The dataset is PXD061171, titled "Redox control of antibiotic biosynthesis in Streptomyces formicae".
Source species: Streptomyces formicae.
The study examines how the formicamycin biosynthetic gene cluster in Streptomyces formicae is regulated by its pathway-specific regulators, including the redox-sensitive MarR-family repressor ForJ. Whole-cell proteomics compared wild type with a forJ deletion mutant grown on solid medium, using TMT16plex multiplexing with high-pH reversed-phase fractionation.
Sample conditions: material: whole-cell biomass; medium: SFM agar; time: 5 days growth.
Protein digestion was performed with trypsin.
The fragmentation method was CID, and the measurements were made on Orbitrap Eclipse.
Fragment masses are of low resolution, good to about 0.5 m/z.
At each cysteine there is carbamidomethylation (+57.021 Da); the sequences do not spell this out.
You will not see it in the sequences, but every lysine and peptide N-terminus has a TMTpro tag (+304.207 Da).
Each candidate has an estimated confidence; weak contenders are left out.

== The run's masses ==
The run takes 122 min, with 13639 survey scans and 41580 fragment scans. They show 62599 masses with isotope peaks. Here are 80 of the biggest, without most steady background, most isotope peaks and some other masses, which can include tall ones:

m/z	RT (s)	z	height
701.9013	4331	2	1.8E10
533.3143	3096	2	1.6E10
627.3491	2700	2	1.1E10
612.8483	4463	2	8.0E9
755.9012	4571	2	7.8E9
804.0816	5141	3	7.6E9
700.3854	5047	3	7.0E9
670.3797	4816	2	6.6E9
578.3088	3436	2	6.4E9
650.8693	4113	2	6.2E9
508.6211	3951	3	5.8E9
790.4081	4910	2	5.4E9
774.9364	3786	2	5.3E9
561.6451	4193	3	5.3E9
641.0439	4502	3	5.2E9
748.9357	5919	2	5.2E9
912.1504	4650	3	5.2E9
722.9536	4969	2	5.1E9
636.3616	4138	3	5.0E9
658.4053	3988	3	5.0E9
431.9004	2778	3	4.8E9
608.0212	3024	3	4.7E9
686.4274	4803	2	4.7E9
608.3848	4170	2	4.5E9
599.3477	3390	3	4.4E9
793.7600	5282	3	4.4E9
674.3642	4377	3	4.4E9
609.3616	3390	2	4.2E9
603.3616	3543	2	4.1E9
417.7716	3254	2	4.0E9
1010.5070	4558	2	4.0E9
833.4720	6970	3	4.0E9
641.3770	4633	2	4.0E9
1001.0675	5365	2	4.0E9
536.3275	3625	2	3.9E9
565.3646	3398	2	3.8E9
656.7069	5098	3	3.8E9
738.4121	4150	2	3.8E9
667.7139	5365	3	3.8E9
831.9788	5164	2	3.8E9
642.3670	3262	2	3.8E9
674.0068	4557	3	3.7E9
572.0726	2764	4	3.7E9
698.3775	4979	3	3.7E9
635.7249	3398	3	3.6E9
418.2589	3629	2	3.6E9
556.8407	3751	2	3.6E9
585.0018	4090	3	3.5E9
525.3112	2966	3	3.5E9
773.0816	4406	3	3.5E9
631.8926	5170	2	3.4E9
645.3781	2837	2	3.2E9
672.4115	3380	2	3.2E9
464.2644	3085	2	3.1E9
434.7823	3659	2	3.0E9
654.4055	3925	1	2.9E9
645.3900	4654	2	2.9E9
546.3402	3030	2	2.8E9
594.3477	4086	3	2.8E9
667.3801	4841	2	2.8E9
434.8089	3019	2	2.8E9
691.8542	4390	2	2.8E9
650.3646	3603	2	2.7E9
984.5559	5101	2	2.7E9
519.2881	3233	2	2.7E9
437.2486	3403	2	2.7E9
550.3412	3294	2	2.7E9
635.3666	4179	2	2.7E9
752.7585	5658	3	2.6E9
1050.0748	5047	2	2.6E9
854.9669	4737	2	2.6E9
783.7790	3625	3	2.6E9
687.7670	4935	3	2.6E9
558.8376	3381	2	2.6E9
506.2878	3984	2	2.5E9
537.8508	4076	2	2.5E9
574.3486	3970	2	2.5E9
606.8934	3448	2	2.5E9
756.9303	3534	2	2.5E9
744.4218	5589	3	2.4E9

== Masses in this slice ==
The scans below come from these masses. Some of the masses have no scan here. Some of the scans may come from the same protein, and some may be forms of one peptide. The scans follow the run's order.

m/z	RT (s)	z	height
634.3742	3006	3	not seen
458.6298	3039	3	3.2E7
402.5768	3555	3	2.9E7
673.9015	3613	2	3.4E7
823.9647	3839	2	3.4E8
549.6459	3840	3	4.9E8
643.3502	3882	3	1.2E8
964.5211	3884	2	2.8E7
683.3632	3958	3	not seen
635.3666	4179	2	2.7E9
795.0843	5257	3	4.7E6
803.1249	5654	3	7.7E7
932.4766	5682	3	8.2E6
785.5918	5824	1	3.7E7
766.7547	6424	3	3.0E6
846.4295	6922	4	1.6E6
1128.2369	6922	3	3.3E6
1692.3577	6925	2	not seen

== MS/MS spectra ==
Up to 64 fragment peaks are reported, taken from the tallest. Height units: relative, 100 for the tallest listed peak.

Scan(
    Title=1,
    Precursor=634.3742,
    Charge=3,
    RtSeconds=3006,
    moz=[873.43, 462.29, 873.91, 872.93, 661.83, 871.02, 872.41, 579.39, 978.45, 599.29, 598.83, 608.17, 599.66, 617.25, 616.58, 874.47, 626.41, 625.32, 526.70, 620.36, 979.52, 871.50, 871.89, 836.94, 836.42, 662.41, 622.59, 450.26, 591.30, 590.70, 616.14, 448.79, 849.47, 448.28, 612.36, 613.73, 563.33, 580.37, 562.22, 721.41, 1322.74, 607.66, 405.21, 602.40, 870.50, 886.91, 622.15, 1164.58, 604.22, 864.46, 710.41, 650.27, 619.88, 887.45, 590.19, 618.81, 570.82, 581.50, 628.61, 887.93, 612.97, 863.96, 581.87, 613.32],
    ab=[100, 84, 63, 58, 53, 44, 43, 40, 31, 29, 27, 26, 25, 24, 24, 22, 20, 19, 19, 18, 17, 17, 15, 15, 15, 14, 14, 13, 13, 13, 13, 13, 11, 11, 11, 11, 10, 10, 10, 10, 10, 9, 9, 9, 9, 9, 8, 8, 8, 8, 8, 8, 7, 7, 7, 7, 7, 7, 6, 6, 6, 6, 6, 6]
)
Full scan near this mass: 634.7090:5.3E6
Interpretation: KADEQAAPPPLR
Conf.: 0.99
Alternative assignments: none found
Protein: UDP-galactose-lipid carrier transferase (KY5_6253c, A0A291QHT6)
Peak annotations:
- 579.39: y5+
- 650.27: y6+
- 721.41: y7+
- 849.47: y8+
- 978.45: y9+
- 1164.58: y11+
- 462.29: b3++
- 626.41: b6++
- 1322.74: b7+
- 661.83: b7++
- 710.41: b8++
- 864.46: b11++
- 628.61: parent-H2O+++
- 580.37: y5+ isotope
- 979.52: y9+ isotope

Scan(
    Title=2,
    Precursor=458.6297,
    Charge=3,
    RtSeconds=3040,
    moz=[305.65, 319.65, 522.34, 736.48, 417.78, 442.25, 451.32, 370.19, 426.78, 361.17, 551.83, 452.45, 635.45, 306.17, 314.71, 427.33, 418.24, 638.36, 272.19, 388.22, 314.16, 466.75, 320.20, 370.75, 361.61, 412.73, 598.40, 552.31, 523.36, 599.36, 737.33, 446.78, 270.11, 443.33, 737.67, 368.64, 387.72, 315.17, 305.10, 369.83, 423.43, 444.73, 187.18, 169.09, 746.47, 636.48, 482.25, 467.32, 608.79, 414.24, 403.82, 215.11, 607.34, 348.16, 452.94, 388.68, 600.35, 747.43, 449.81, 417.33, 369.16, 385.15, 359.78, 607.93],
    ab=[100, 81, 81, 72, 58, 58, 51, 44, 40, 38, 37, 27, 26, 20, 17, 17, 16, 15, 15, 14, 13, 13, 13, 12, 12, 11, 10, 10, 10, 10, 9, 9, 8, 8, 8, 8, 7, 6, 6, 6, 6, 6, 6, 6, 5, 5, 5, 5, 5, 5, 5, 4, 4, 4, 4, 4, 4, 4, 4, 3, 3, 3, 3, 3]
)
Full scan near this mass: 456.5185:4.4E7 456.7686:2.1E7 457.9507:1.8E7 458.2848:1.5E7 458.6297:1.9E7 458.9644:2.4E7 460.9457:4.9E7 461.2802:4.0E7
Interpretation: HPVTLAK
Conf.: 0.99
Alternative assignments: none found
Protein: Coenzyme F420-dependent N5,N10-methylene tetrahydromethanopterin reductase-related flavin-dependent oxidoreductase (KY5_3997, A0A291QC36)
Peak annotations:
- 451.32: y1+
- 522.34: y2+
- 635.45: y3+
- 736.48: y4+
- 466.75: y6++
- 442.25: b1+
- 270.11: b2++
- 638.36: b3+
- 319.65: b3++
- 370.19: b4++
- 426.78: b5++
- 361.17: b4-H2O++
- 414.24: a1+
- 417.78: b5-H2O++ or y5++
- 443.33: b1+ isotope
- 523.36: y2+ isotope
- 636.48: y3+ isotope
- 737.33: y4+ isotope

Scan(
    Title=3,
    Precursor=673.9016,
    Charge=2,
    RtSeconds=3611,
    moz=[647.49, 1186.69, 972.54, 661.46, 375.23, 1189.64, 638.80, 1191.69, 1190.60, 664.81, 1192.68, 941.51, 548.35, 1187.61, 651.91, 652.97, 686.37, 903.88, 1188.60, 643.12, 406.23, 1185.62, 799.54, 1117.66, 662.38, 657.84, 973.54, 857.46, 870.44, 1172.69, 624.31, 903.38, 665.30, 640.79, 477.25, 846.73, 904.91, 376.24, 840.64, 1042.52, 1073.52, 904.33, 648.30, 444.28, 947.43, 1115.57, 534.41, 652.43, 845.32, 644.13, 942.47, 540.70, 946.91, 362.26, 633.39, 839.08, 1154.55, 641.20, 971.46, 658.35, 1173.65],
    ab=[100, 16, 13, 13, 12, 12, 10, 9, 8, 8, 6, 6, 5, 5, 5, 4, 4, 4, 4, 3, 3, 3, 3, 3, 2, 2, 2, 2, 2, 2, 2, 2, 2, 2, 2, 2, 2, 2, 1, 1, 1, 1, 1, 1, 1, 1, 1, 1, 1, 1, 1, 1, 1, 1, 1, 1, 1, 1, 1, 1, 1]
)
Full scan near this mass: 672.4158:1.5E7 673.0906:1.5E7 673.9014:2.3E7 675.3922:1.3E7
Interpretation: TAALPVDTVR
Conf.: 0.99
Alternative assignments: none found
Protein: 5-oxoprolinase (KY5_1131c, A0A291Q354)
Peak annotations:
- 375.23: y3+
- 686.37: y6+
- 799.54: y7+
- 870.44: y8+
- 941.51: y9+
- 406.23: b1+
- 548.35: b3+
- 661.46: b4+
- 857.46: b6+
- 972.54: b7+
- 1172.69: b9+
- 664.81: parent-H2O++
- 376.24: y3+ isotope
- 662.38: b4+ isotope
- 942.47: y9+ isotope
- 973.54: b7+ isotope
- 1173.65: b9+ isotope

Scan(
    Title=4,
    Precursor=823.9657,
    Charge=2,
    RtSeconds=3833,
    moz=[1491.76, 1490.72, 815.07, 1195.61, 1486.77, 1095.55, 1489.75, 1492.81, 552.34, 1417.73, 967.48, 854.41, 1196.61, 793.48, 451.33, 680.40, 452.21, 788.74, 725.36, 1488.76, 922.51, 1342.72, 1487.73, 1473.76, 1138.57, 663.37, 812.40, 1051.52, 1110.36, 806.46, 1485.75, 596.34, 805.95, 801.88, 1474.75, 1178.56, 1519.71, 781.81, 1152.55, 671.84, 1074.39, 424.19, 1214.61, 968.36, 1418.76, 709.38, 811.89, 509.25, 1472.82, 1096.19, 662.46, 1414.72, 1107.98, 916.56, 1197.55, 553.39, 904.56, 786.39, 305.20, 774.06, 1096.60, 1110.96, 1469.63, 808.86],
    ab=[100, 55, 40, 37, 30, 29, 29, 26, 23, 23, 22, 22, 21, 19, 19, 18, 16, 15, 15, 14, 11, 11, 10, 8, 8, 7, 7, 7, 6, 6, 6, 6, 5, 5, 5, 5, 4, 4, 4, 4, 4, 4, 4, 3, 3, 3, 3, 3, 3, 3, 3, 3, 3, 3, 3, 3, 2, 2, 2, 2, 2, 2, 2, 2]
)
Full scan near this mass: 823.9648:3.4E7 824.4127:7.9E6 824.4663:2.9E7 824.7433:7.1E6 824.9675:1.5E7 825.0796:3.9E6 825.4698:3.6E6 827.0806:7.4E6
Interpretation: FGSEELQTK
Conf.: 0.99
Alternative assignments: none found
Protein: Uncharacterized protein (KY5_6404c, A0A291QIL1)
Peak annotations:
- 451.33: y1+
- 552.34: y2+
- 680.40: y3+
- 793.48: y4+
- 922.51: y5+
- 1051.52: y6+
- 1138.57: y7+
- 1195.61: y8+
- 452.21: b1+
- 509.25: b2+
- 596.34: b3+
- 725.36: b4+
- 854.41: b5+
- 967.48: b6+
- 1095.55: b7+
- 1196.61: b8+
- 662.46: y3-H2O+
- 663.37: y3-NH3+
- 904.56: y5-H2O+
- 424.19: a1+
- 815.07: parent-H2O++
- 553.39: y2+ isotope
- 968.36: b6+ isotope
- 1197.55: b8+ isotope

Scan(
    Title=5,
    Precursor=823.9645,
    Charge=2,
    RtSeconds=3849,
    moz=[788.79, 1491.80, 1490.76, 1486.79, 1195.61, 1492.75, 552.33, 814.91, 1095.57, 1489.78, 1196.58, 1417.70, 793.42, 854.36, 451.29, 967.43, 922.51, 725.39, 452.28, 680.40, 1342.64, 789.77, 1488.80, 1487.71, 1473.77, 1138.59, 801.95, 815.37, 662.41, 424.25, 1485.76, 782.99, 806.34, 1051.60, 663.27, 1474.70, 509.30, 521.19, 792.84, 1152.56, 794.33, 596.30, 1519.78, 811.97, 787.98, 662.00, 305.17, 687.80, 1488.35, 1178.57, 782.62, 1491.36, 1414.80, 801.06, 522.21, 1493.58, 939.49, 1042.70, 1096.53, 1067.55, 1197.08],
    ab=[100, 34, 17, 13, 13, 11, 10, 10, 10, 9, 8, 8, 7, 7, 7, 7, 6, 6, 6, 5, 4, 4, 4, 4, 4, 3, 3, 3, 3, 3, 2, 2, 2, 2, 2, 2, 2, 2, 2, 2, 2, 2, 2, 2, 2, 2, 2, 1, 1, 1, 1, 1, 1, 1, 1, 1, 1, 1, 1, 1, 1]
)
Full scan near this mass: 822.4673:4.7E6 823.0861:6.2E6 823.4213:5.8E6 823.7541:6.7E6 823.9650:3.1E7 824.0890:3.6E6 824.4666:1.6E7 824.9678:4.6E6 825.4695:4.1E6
Same precursor as scan 4 and at about the same time. Shared peaks include that scan's y1+, y2+, y3+, y4+, y5+, y6+, y7+ and y8+.
Interpretation: FGSEELQTK
Conf.: 0.99
Alternative assignments: none found
Protein: Uncharacterized protein (KY5_6404c, A0A291QIL1)
Peak annotations:
- 451.29: y1+
- 552.33: y2+
- 680.40: y3+
- 793.42: y4+
- 922.51: y5+
- 1051.60: y6+
- 1138.59: y7+
- 1195.61: y8+
- 452.28: b1+
- 509.30: b2+
- 725.39: b4+
- 854.36: b5+
- 967.43: b6+
- 1095.57: b7+
- 1196.58: b8+
- 662.41: y3-H2O+
- 424.25: a1+
- 814.91: parent-H2O++
- 794.33: y4+ isotope
- 1096.53: b7+ isotope

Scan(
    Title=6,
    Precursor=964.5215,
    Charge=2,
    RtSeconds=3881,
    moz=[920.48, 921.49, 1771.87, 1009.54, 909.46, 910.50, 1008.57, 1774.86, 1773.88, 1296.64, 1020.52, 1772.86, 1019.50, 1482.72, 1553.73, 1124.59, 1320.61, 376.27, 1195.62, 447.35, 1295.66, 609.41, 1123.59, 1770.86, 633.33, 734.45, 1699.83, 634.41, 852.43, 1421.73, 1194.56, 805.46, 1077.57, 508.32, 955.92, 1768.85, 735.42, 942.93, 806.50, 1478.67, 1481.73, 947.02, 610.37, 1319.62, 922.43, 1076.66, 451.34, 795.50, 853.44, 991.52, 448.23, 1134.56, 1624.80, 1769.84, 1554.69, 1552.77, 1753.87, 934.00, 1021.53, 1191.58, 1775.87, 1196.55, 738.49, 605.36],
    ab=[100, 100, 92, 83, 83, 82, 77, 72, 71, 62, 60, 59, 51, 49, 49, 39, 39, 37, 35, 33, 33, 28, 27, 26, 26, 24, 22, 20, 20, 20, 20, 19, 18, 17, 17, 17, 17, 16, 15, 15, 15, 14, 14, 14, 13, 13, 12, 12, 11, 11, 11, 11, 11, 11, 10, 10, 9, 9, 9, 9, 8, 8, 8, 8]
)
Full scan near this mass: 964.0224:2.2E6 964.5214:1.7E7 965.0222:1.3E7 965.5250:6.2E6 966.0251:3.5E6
Interpretation: AAWTADVGGGETGK
Conf.: 0.99
Alternative assignments: none found
Protein: Peptidase M6-like domain-containing protein (KY5_8028c, A0A291QND1)
Peak annotations:
- 451.34: y1+
- 508.32: y2+
- 609.41: y3+
- 738.49: y4+
- 795.50: y5+
- 852.43: y6+
- 909.46: y7+
- 1008.57: y8+
- 1123.59: y9+
- 1194.56: y10+
- 1295.66: y11+
- 1481.73: y12+
- 1552.77: y13+
- 376.27: b1+
- 447.35: b2+
- 633.33: b3+
- 734.45: b4+
- 805.46: b5+
- 920.48: b6+
- 1019.50: b7+
- 1076.66: b8+
- 1319.62: b11+
- 605.36: a3+
- 991.52: y8-NH3+ or a7+
- 448.23: b2+ isotope
- 610.37: y3+ isotope
- 853.44: y6+ isotope

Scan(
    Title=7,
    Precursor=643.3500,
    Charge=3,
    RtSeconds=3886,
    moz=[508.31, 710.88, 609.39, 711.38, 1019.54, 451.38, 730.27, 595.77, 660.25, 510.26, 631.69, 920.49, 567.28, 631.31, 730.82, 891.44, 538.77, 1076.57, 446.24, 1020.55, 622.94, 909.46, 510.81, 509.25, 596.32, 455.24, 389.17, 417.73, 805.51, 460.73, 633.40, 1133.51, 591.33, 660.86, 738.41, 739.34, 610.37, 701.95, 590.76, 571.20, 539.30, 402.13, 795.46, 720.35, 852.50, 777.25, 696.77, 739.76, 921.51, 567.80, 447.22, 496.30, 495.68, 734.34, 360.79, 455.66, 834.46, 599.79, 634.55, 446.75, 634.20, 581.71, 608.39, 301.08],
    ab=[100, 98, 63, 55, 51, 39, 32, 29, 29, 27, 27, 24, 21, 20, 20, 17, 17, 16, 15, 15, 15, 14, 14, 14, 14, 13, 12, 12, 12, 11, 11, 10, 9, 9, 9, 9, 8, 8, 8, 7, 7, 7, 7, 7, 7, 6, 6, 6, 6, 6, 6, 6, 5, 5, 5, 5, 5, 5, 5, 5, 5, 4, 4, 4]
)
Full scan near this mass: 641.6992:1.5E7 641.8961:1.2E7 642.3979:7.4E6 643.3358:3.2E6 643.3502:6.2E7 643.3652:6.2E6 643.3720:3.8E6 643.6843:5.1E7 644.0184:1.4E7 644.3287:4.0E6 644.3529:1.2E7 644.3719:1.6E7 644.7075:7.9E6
The same neutral mass as scan 6, in a different charge state and at about the same time. The peaks in common include scan 6's b8+, y1+, y2+, y3+, y4+, y5+, y6+ and y7+.
Interpretation: AAWTADVGGGETGK
Conf.: 0.99
Alternative assignments: none found
Protein: Peptidase M6-like domain-containing protein (KY5_8028c, A0A291QND1)
Peak annotations:
- 451.38: y1+
- 508.31: y2+
- 609.39: y3+
- 738.41: y4+
- 795.46: y5+
- 852.50: y6+
- 909.46: y7+
- 455.24: y7++
- 633.40: b3+
- 734.34: b4+
- 805.51: b5+
- 920.49: b6+
- 1019.54: b7+
- 510.26: b7++
- 1076.57: b8+
- 538.77: b8++
- 1133.51: b9+
- 567.28: b9++
- 595.77: b10++
- 660.25: b11++
- 710.88: b12++
- 591.33: y3-H2O+
- 720.35: y4-H2O+
- 834.46: y6-H2O+
- 891.44: y7-H2O+
- 446.24: y7-H2O++
- 701.95: b12-H2O++
- 730.27: b13-H2O++
- 509.25: y2+ isotope
- 610.37: y3+ isotope
- 921.51: b6+ isotope
- 1020.55: b7+ isotope

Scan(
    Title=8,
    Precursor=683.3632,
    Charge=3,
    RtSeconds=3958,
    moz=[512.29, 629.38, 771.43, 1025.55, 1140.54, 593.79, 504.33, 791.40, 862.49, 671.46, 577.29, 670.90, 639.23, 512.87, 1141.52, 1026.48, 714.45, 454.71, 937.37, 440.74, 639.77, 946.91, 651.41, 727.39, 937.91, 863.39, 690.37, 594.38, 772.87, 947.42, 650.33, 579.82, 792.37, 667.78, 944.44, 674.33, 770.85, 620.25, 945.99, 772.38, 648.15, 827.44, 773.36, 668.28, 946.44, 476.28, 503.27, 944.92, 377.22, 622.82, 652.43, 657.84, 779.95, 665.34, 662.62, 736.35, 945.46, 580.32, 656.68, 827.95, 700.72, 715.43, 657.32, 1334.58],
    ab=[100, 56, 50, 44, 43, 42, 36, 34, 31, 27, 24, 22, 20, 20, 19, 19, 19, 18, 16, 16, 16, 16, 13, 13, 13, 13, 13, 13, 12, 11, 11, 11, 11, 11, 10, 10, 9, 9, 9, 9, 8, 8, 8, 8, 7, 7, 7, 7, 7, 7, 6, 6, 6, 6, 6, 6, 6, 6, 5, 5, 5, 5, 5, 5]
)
Interpretation: AGAPLGHDYATLSLSDR
Conf.: 0.99
Alternative assignments: none found
Protein: Cobalt-precorrin-2 C20-methyltransferase / Cobalt-precorrin-3b C17-methyltransferase (KY5_6084, A0A291QHM2)
Peak annotations:
- 377.22: y3+
- 577.29: y5+
- 690.37: y6+
- 791.40: y7+
- 862.49: y8+
- 1025.55: y9+
- 1140.54: y10+
- 639.23: y11++
- 1334.58: y12+
- 667.78: y12++
- 772.87: y14++
- 504.33: b3+
- 714.45: b5+
- 771.43: b6+
- 454.71: b7++
- 512.29: b8++
- 593.79: b9++
- 629.38: b10++
- 736.35: b12++
- 779.95: b13++
- 937.37: b16++
- 503.27: b8-H2O++
- 670.90: b11-H2O++
- 727.39: b12-H2O++
- 827.44: b14-H2O++
- 476.28: a3+
- 772.38: b6+ isotope
- 792.37: y7+ isotope
- 863.39: y8+ isotope
- 1026.48: y9+ isotope
- 1141.52: y10+ isotope

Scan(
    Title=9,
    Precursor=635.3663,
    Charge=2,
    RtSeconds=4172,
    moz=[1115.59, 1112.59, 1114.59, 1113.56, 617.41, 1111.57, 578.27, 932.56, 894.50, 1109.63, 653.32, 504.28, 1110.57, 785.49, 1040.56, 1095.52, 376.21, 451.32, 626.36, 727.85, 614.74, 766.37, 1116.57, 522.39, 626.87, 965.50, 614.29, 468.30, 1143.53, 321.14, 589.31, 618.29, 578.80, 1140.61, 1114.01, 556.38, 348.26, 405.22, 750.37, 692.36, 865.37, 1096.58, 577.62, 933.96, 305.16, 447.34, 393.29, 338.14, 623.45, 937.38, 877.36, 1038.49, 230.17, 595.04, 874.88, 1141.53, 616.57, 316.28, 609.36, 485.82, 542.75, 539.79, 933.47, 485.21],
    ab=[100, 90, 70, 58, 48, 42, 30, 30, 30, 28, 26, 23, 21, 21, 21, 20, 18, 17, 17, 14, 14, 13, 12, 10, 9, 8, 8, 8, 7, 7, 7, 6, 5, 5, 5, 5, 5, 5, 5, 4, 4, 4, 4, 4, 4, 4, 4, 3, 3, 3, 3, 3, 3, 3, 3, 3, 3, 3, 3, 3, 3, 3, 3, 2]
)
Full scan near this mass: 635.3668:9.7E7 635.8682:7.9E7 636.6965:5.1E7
Interpretation: AQLPAFYR
Conf.: 0.99
Alternative assignments: none found
Protein: Peptidase M6-like domain-containing protein (KY5_8028c, A0A291QND1)
Peak annotations:
- 338.14: y2+
- 485.21: y3+
- 556.38: y4+
- 653.32: y5+
- 766.37: y6+
- 894.50: y7+
- 376.21: b1+
- 504.28: b2+
- 617.41: b3+
- 785.49: b5+
- 932.56: b6+
- 1095.52: b7+
- 321.14: y2-NH3+
- 468.30: y3-NH3+
- 877.36: y7-NH3+
- 348.26: a1+
- 589.31: a3+
- 626.36: parent-H2O++
- 618.29: b3+ isotope
- 933.47: b6+ isotope
- 1096.58: b7+ isotope

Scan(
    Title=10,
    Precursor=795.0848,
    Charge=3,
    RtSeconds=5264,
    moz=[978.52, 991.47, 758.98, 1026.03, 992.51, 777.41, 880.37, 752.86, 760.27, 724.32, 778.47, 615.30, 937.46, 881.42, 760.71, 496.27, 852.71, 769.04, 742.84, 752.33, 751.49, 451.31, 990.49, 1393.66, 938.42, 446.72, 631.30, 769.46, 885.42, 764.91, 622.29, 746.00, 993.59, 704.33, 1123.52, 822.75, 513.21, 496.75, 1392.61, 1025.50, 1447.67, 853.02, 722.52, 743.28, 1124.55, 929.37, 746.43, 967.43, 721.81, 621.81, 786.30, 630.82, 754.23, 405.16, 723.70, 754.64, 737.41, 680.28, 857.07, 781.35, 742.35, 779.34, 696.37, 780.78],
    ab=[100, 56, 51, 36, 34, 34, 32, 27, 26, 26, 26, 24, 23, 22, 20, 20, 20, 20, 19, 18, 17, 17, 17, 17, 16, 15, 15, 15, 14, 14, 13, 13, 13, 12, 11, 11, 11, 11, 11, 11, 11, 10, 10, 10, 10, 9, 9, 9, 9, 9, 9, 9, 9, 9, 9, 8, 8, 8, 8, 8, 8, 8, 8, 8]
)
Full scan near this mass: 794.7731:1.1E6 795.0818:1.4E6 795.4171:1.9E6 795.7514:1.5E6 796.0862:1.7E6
Interpretation: FTGPQGVPTAWGPPAPIASGGN
Conf.: 0.90
Alternative assignments: none found
Protein: Peptidase M6-like domain-containing protein (KY5_8028c, A0A291QND1)
Peak annotations:
- 405.16: y5+
- 615.30: y7+
- 880.37: y10+
- 937.46: y11+
- 1123.52: y12+
- 1392.61: y15+
- 991.47: b7+
- 724.32: b11++
- 752.86: b12++
- 885.42: b15++
- 990.49: b17++
- 1026.03: b18++
- 881.42: y10+ isotope
- 938.42: y11+ isotope
- 992.51: b7+ isotope
- 1124.55: y12+ isotope

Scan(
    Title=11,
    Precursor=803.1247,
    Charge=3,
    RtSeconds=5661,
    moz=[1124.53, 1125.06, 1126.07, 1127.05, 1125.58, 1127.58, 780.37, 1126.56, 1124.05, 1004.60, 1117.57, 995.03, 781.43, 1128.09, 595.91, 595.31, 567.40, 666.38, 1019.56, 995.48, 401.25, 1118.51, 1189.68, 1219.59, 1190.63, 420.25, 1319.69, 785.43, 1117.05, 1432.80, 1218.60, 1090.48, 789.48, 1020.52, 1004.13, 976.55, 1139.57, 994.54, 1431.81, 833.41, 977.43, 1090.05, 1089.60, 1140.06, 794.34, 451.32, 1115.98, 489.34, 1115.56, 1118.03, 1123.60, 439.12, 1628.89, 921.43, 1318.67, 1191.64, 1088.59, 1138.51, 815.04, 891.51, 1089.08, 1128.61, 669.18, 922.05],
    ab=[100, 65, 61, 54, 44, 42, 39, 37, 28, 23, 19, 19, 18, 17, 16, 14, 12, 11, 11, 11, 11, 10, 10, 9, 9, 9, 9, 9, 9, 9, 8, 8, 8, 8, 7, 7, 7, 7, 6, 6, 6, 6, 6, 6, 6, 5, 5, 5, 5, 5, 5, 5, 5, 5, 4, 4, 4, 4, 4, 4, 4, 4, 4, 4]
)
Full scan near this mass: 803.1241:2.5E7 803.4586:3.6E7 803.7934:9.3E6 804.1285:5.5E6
Interpretation: DFVNPVIEGLWKPER
Conf.: 0.99
Alternative assignments: none found
Protein: Putative secreted protein (KY5_5924c, A0A291QH58)
Peak annotations:
- 401.25: y3+
- 833.41: y4+
- 1019.56: y5+
- 1189.68: y7+
- 595.31: y7++
- 1318.67: y8+
- 1431.81: y9+
- 994.54: y14++
- 420.25: b1+
- 567.40: b2+
- 666.38: b3+
- 780.37: b4+
- 976.55: b6+
- 1089.60: b7+
- 1218.60: b8+
- 1004.13: b12++
- 1117.57: b14++
- 1115.56: y6-NH3+
- 995.48: b12-H2O++ or b12-NH3++
- 781.43: b4+ isotope
- 1020.52: y5+ isotope

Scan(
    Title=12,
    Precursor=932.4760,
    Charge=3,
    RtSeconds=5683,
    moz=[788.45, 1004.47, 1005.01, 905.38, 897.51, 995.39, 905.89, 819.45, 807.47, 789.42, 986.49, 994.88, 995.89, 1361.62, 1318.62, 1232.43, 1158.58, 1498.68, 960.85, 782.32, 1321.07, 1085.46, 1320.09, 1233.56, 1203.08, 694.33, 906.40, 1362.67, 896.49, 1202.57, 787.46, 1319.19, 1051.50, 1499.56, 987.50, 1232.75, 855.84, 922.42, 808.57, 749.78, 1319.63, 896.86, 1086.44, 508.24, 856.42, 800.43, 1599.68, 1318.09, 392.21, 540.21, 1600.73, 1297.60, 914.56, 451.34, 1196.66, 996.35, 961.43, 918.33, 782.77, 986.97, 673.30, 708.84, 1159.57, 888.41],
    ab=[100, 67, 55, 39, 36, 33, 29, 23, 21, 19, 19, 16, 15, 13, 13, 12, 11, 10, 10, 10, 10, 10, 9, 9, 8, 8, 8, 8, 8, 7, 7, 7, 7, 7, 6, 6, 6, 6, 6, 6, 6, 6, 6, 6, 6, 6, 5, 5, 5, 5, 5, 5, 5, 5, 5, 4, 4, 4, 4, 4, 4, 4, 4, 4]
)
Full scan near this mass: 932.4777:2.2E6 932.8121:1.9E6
Interpretation: SPLADPTPLTHEFYDIGEAVYR
Conf.: 0.99
Alternative assignments: none found
Protein: DUF3291 domain-containing protein (KY5_2187c, A0A291Q6T5)
Peak annotations:
- 508.24: y4+
- 694.33: y6+
- 807.47: y7+
- 922.42: y8+
- 1085.46: y9+
- 1232.43: y10+
- 1361.62: y11+
- 1498.68: y12+
- 749.78: y12++
- 1599.68: y13+
- 800.43: y13++
- 905.38: y15++
- 1004.47: y17++
- 1202.57: y21++
- 392.21: b1+
- 788.45: b5+
- 986.49: b7+
- 1196.66: b9+
- 1297.60: b10+
- 782.32: b12++
- 995.39: b15++
- 1051.50: b16++
- 896.49: y15-H2O++
- 808.57: y7+ isotope
- 1086.44: y9+ isotope
- 1362.67: y11+ isotope
- 1499.56: y12+ isotope
- 1600.73: y13+ isotope

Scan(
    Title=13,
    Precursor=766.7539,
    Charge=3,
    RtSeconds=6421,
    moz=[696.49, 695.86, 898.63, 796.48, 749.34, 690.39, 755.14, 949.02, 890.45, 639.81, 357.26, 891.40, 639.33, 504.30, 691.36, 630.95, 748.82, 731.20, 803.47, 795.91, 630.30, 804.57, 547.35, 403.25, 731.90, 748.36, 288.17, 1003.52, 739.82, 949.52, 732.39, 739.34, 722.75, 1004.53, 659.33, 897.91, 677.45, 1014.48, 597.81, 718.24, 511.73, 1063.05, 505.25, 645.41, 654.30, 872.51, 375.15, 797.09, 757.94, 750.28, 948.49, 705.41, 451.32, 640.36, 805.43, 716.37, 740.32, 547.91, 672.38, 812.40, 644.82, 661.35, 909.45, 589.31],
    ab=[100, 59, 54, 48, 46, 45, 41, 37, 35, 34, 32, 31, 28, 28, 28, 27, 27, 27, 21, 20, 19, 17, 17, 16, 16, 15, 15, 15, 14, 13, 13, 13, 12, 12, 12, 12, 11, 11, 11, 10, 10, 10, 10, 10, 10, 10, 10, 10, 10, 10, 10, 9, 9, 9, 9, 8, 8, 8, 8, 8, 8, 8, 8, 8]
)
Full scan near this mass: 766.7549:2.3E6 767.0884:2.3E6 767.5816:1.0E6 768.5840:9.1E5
Interpretation: TTETTALATTLSLWTDLR
Conf.: 0.99
Alternative assignments: none found
Protein: DUF3291 domain-containing protein (KY5_2187c, A0A291Q6T5)
Peak annotations:
- 288.17: y2+
- 403.25: y3+
- 504.30: y4+
- 690.39: y5+
- 803.47: y6+
- 890.45: y7+
- 1003.52: y8+
- 731.20: y13++
- 909.45: b6+
- 597.81: b9++
- 748.36: b12++
- 897.91: b14++
- 948.49: b15++
- 1063.05: b17++
- 672.38: y5-H2O+
- 872.51: y7-H2O+
- 639.33: y11++ or b10-H2O++
- 695.86: y12++ or b11-H2O++
- 505.25: y4+ isotope

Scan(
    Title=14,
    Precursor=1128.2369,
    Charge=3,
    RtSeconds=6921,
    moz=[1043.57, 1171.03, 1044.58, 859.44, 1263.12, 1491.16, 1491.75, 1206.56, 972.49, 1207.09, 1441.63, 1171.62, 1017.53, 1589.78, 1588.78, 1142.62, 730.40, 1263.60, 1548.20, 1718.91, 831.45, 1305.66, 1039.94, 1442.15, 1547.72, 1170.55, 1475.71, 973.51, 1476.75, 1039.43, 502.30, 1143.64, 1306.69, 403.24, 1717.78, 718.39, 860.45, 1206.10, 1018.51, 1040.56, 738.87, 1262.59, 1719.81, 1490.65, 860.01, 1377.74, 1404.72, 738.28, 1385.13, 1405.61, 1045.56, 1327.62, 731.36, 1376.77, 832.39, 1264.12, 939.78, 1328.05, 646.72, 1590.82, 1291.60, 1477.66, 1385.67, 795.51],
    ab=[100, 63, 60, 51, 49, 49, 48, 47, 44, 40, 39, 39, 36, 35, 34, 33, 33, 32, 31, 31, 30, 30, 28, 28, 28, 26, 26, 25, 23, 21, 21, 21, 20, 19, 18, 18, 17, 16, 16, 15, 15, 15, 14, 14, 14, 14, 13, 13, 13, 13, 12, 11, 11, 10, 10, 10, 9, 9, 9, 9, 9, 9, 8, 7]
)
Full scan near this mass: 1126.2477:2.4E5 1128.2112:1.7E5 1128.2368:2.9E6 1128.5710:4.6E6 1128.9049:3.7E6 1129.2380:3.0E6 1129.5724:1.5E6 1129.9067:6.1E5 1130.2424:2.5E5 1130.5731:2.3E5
Interpretation: GDQILWNCLALECEAYVAIEDIVIDR
Conf.: 0.99
Alternative assignments: none found
Protein: Uncharacterized protein (KY5_6404c, A0A291QIL1)
Peak annotations:
- 403.24: y3+
- 502.30: y4+
- 730.40: y6+
- 859.44: y7+
- 972.49: y8+
- 1043.57: y9+
- 1142.62: y10+
- 1305.66: y11+
- 1376.77: y12+
- 718.39: b4+
- 831.45: b5+
- 1017.53: b6+
- 1291.60: b8+
- 1404.72: b9+
- 1475.71: b10+
- 1588.78: b11+
- 1717.78: b12+
- 939.78: b13++
- 1039.94: b15++
- 1171.03: b17++
- 1206.56: b18++
- 1263.12: b19++
- 1327.62: b20++
- 1385.13: b21++
- 1441.63: b22++
- 1491.16: b23++
- 1547.72: b24++
- 1263.60: a8+
- 731.36: y6+ isotope
- 832.39: b5+ isotope
- 973.51: y8+ isotope
- 1018.51: b6+ isotope
- 1044.58: y9+ isotope
- 1143.64: y10+ isotope
- 1306.69: y11+ isotope
- 1405.61: b9+ isotope
- 1476.75: b10+ isotope
- 1589.78: b11+ isotope

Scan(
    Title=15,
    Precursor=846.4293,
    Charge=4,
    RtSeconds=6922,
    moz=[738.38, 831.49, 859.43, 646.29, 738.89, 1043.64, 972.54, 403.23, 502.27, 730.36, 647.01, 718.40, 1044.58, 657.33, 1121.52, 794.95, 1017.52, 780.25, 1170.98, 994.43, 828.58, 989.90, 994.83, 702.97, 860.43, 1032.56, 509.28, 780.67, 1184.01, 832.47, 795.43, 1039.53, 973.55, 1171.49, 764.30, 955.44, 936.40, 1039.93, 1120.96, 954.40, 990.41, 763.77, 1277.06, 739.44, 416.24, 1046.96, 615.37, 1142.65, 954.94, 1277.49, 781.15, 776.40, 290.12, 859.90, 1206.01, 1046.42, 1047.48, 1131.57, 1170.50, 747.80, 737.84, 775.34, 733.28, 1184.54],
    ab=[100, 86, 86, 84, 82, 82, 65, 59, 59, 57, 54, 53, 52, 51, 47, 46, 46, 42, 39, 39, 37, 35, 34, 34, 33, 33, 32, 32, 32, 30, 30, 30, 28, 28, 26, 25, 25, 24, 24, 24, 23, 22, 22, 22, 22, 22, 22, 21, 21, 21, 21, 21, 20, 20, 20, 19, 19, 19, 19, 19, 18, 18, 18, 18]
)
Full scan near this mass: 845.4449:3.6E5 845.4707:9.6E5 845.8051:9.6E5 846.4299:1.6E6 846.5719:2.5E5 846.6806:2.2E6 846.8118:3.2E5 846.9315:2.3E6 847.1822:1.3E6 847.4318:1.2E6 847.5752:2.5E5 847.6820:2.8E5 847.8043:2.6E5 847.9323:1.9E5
Same neutral mass as scan 14, at another charge and at about the same time. Recurring here: scan 14's b17++, y3+, y4+, y6+, y7+, y8+, y9+ and y10+.
Interpretation: GDQILWNCLALECEAYVAIEDIVIDR
Conf.: 0.99
Alternative assignments: none found
Protein: Uncharacterized protein (KY5_6404c, A0A291QIL1)
Peak annotations:
- 290.12: y2+
- 403.23: y3+
- 502.27: y4+
- 615.37: y5+
- 730.36: y6+
- 859.43: y7+
- 972.54: y8+
- 1043.64: y9+
- 1142.65: y10+
- 954.40: y16++
- 989.90: y17++
- 1046.96: y18++
- 1184.01: y20++
- 1277.06: y21++
- 718.40: b4+
- 831.49: b5+
- 416.24: b5++
- 1017.52: b6+
- 1131.57: b7+
- 1039.53: b15++
- 1121.52: b16++
- 1170.98: b17++
- 1206.01: b18++
- 832.47: b5+ isotope
- 973.55: y8+ isotope
- 1044.58: y9+ isotope

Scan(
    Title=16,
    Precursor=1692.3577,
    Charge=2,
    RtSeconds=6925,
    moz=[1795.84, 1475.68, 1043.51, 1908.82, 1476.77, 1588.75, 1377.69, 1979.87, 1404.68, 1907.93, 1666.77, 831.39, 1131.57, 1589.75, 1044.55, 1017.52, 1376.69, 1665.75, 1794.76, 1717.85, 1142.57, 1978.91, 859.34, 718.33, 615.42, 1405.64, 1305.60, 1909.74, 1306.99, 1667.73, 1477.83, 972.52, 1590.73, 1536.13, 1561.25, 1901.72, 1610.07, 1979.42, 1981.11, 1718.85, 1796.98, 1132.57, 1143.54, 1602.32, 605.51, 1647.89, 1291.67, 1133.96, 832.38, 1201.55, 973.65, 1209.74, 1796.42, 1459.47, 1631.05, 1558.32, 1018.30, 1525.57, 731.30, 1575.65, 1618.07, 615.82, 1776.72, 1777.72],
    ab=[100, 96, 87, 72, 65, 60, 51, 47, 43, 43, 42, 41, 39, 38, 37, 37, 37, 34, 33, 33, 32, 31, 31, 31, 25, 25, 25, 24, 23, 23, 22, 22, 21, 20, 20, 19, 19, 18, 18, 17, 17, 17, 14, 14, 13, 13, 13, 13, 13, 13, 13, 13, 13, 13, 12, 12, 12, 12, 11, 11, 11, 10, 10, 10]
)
Interpretation: GDQILWNCLALECEAYVAIEDIVIDR as its M+1 isotope
Conf.: 0.99
Alternative assignments: none found
Protein: Uncharacterized protein (KY5_6404c, A0A291QIL1)
Peak annotations:
- 615.42: y5+
- 859.34: y7+
- 972.52: y8+
- 1043.51: y9+
- 1142.57: y10+
- 1305.60: y11+
- 1376.69: y12+
- 1665.75: y14+
- 1794.76: y15+
- 1907.93: y16+
- 1978.91: y17+
- 718.33: b4+
- 831.39: b5+
- 1017.52: b6+
- 1131.57: b7+
- 1291.67: b8+
- 1404.68: b9+
- 1475.68: b10+
- 1588.75: b11+
- 1717.85: b12+
- 1776.72: y15-H2O+
- 832.38: b5+ isotope
- 973.65: y8+ isotope
- 1044.55: y9+ isotope
- 1132.57: b7+ isotope
- 1143.54: y10+ isotope
- 1405.64: b9+ isotope
- 1476.77: b10+ isotope
- 1589.75: b11+ isotope
- 1666.77: y14+ isotope
- 1718.85: b12+ isotope
- 1777.72: y15-H2O+ isotope

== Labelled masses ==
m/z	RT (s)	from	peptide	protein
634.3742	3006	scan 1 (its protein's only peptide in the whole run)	KADEQAAPPPLR	UDP-galactose-lipid carrier transferase (A0A291QHT6) (rests on one peptide)
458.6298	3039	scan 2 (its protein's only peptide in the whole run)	HPVTLAK	Coenzyme F420-dependent N5,N10-methylene tetrahydromethanopterin reductase-related flavin-dependent oxidoreductase (A0A291QC36) (rests on one peptide)
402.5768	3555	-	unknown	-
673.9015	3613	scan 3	TAALPVDTVR	5-oxoprolinase (A0A291Q354)
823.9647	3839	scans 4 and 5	FGSEELQTK	Uncharacterized protein (A0A291QIL1)
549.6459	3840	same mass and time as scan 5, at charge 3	FGSEELQTK	Uncharacterized protein (A0A291QIL1)
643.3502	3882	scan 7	AAWTADVGGGETGK	Peptidase M6-like domain-containing protein (A0A291QND1)
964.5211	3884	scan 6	AAWTADVGGGETGK	Peptidase M6-like domain-containing protein (A0A291QND1)
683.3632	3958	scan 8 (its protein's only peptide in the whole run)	AGAPLGHDYATLSLSDR	Cobalt-precorrin-2 C20-methyltransferase / Cobalt-precorrin-3b C17-methyltransferase (A0A291QHM2) (rests on one peptide)
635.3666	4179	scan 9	AQLPAFYR	Peptidase M6-like domain-containing protein (A0A291QND1)
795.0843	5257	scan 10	FTGPQGVPTAWGPPAPIASGGN	Peptidase M6-like domain-containing protein (A0A291QND1)
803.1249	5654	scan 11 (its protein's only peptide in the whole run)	DFVNPVIEGLWKPER	Putative secreted protein (A0A291QH58) (rests on one peptide)
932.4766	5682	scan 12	SPLADPTPLTHEFYDIGEAVYR	DUF3291 domain-containing protein (A0A291Q6T5)
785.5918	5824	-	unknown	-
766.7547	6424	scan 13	TTETTALATTLSLWTDLR	DUF3291 domain-containing protein (A0A291Q6T5)
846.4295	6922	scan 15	GDQILWNCLALECEAYVAIEDIVIDR	Uncharacterized protein (A0A291QIL1)
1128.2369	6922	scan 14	GDQILWNCLALECEAYVAIEDIVIDR	Uncharacterized protein (A0A291QIL1)
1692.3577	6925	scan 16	GDQILWNCLALECEAYVAIEDIVIDR as its M+1 isotope	Uncharacterized protein (A0A291QIL1)

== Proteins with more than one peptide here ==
- Scans 4, 5, 14, 15 and 16: 2 peptides of Uncharacterized protein (KY5_6404c, A0A291QIL1). These scans cover residues 50-58 and 62-87 of its 142 residues.
- Scans 6, 7, 9 and 10: 3 peptides of Peptidase M6-like domain-containing protein (KY5_8028c, A0A291QND1). These scans cover residues 137-144, 217-230 and 255-276 of its 692 residues.
- Scans 12 and 13: 2 peptides of DUF3291 domain-containing protein (KY5_2187c, A0A291Q6T5). These scans cover residues 14-35 and 79-96 of its 187 residues.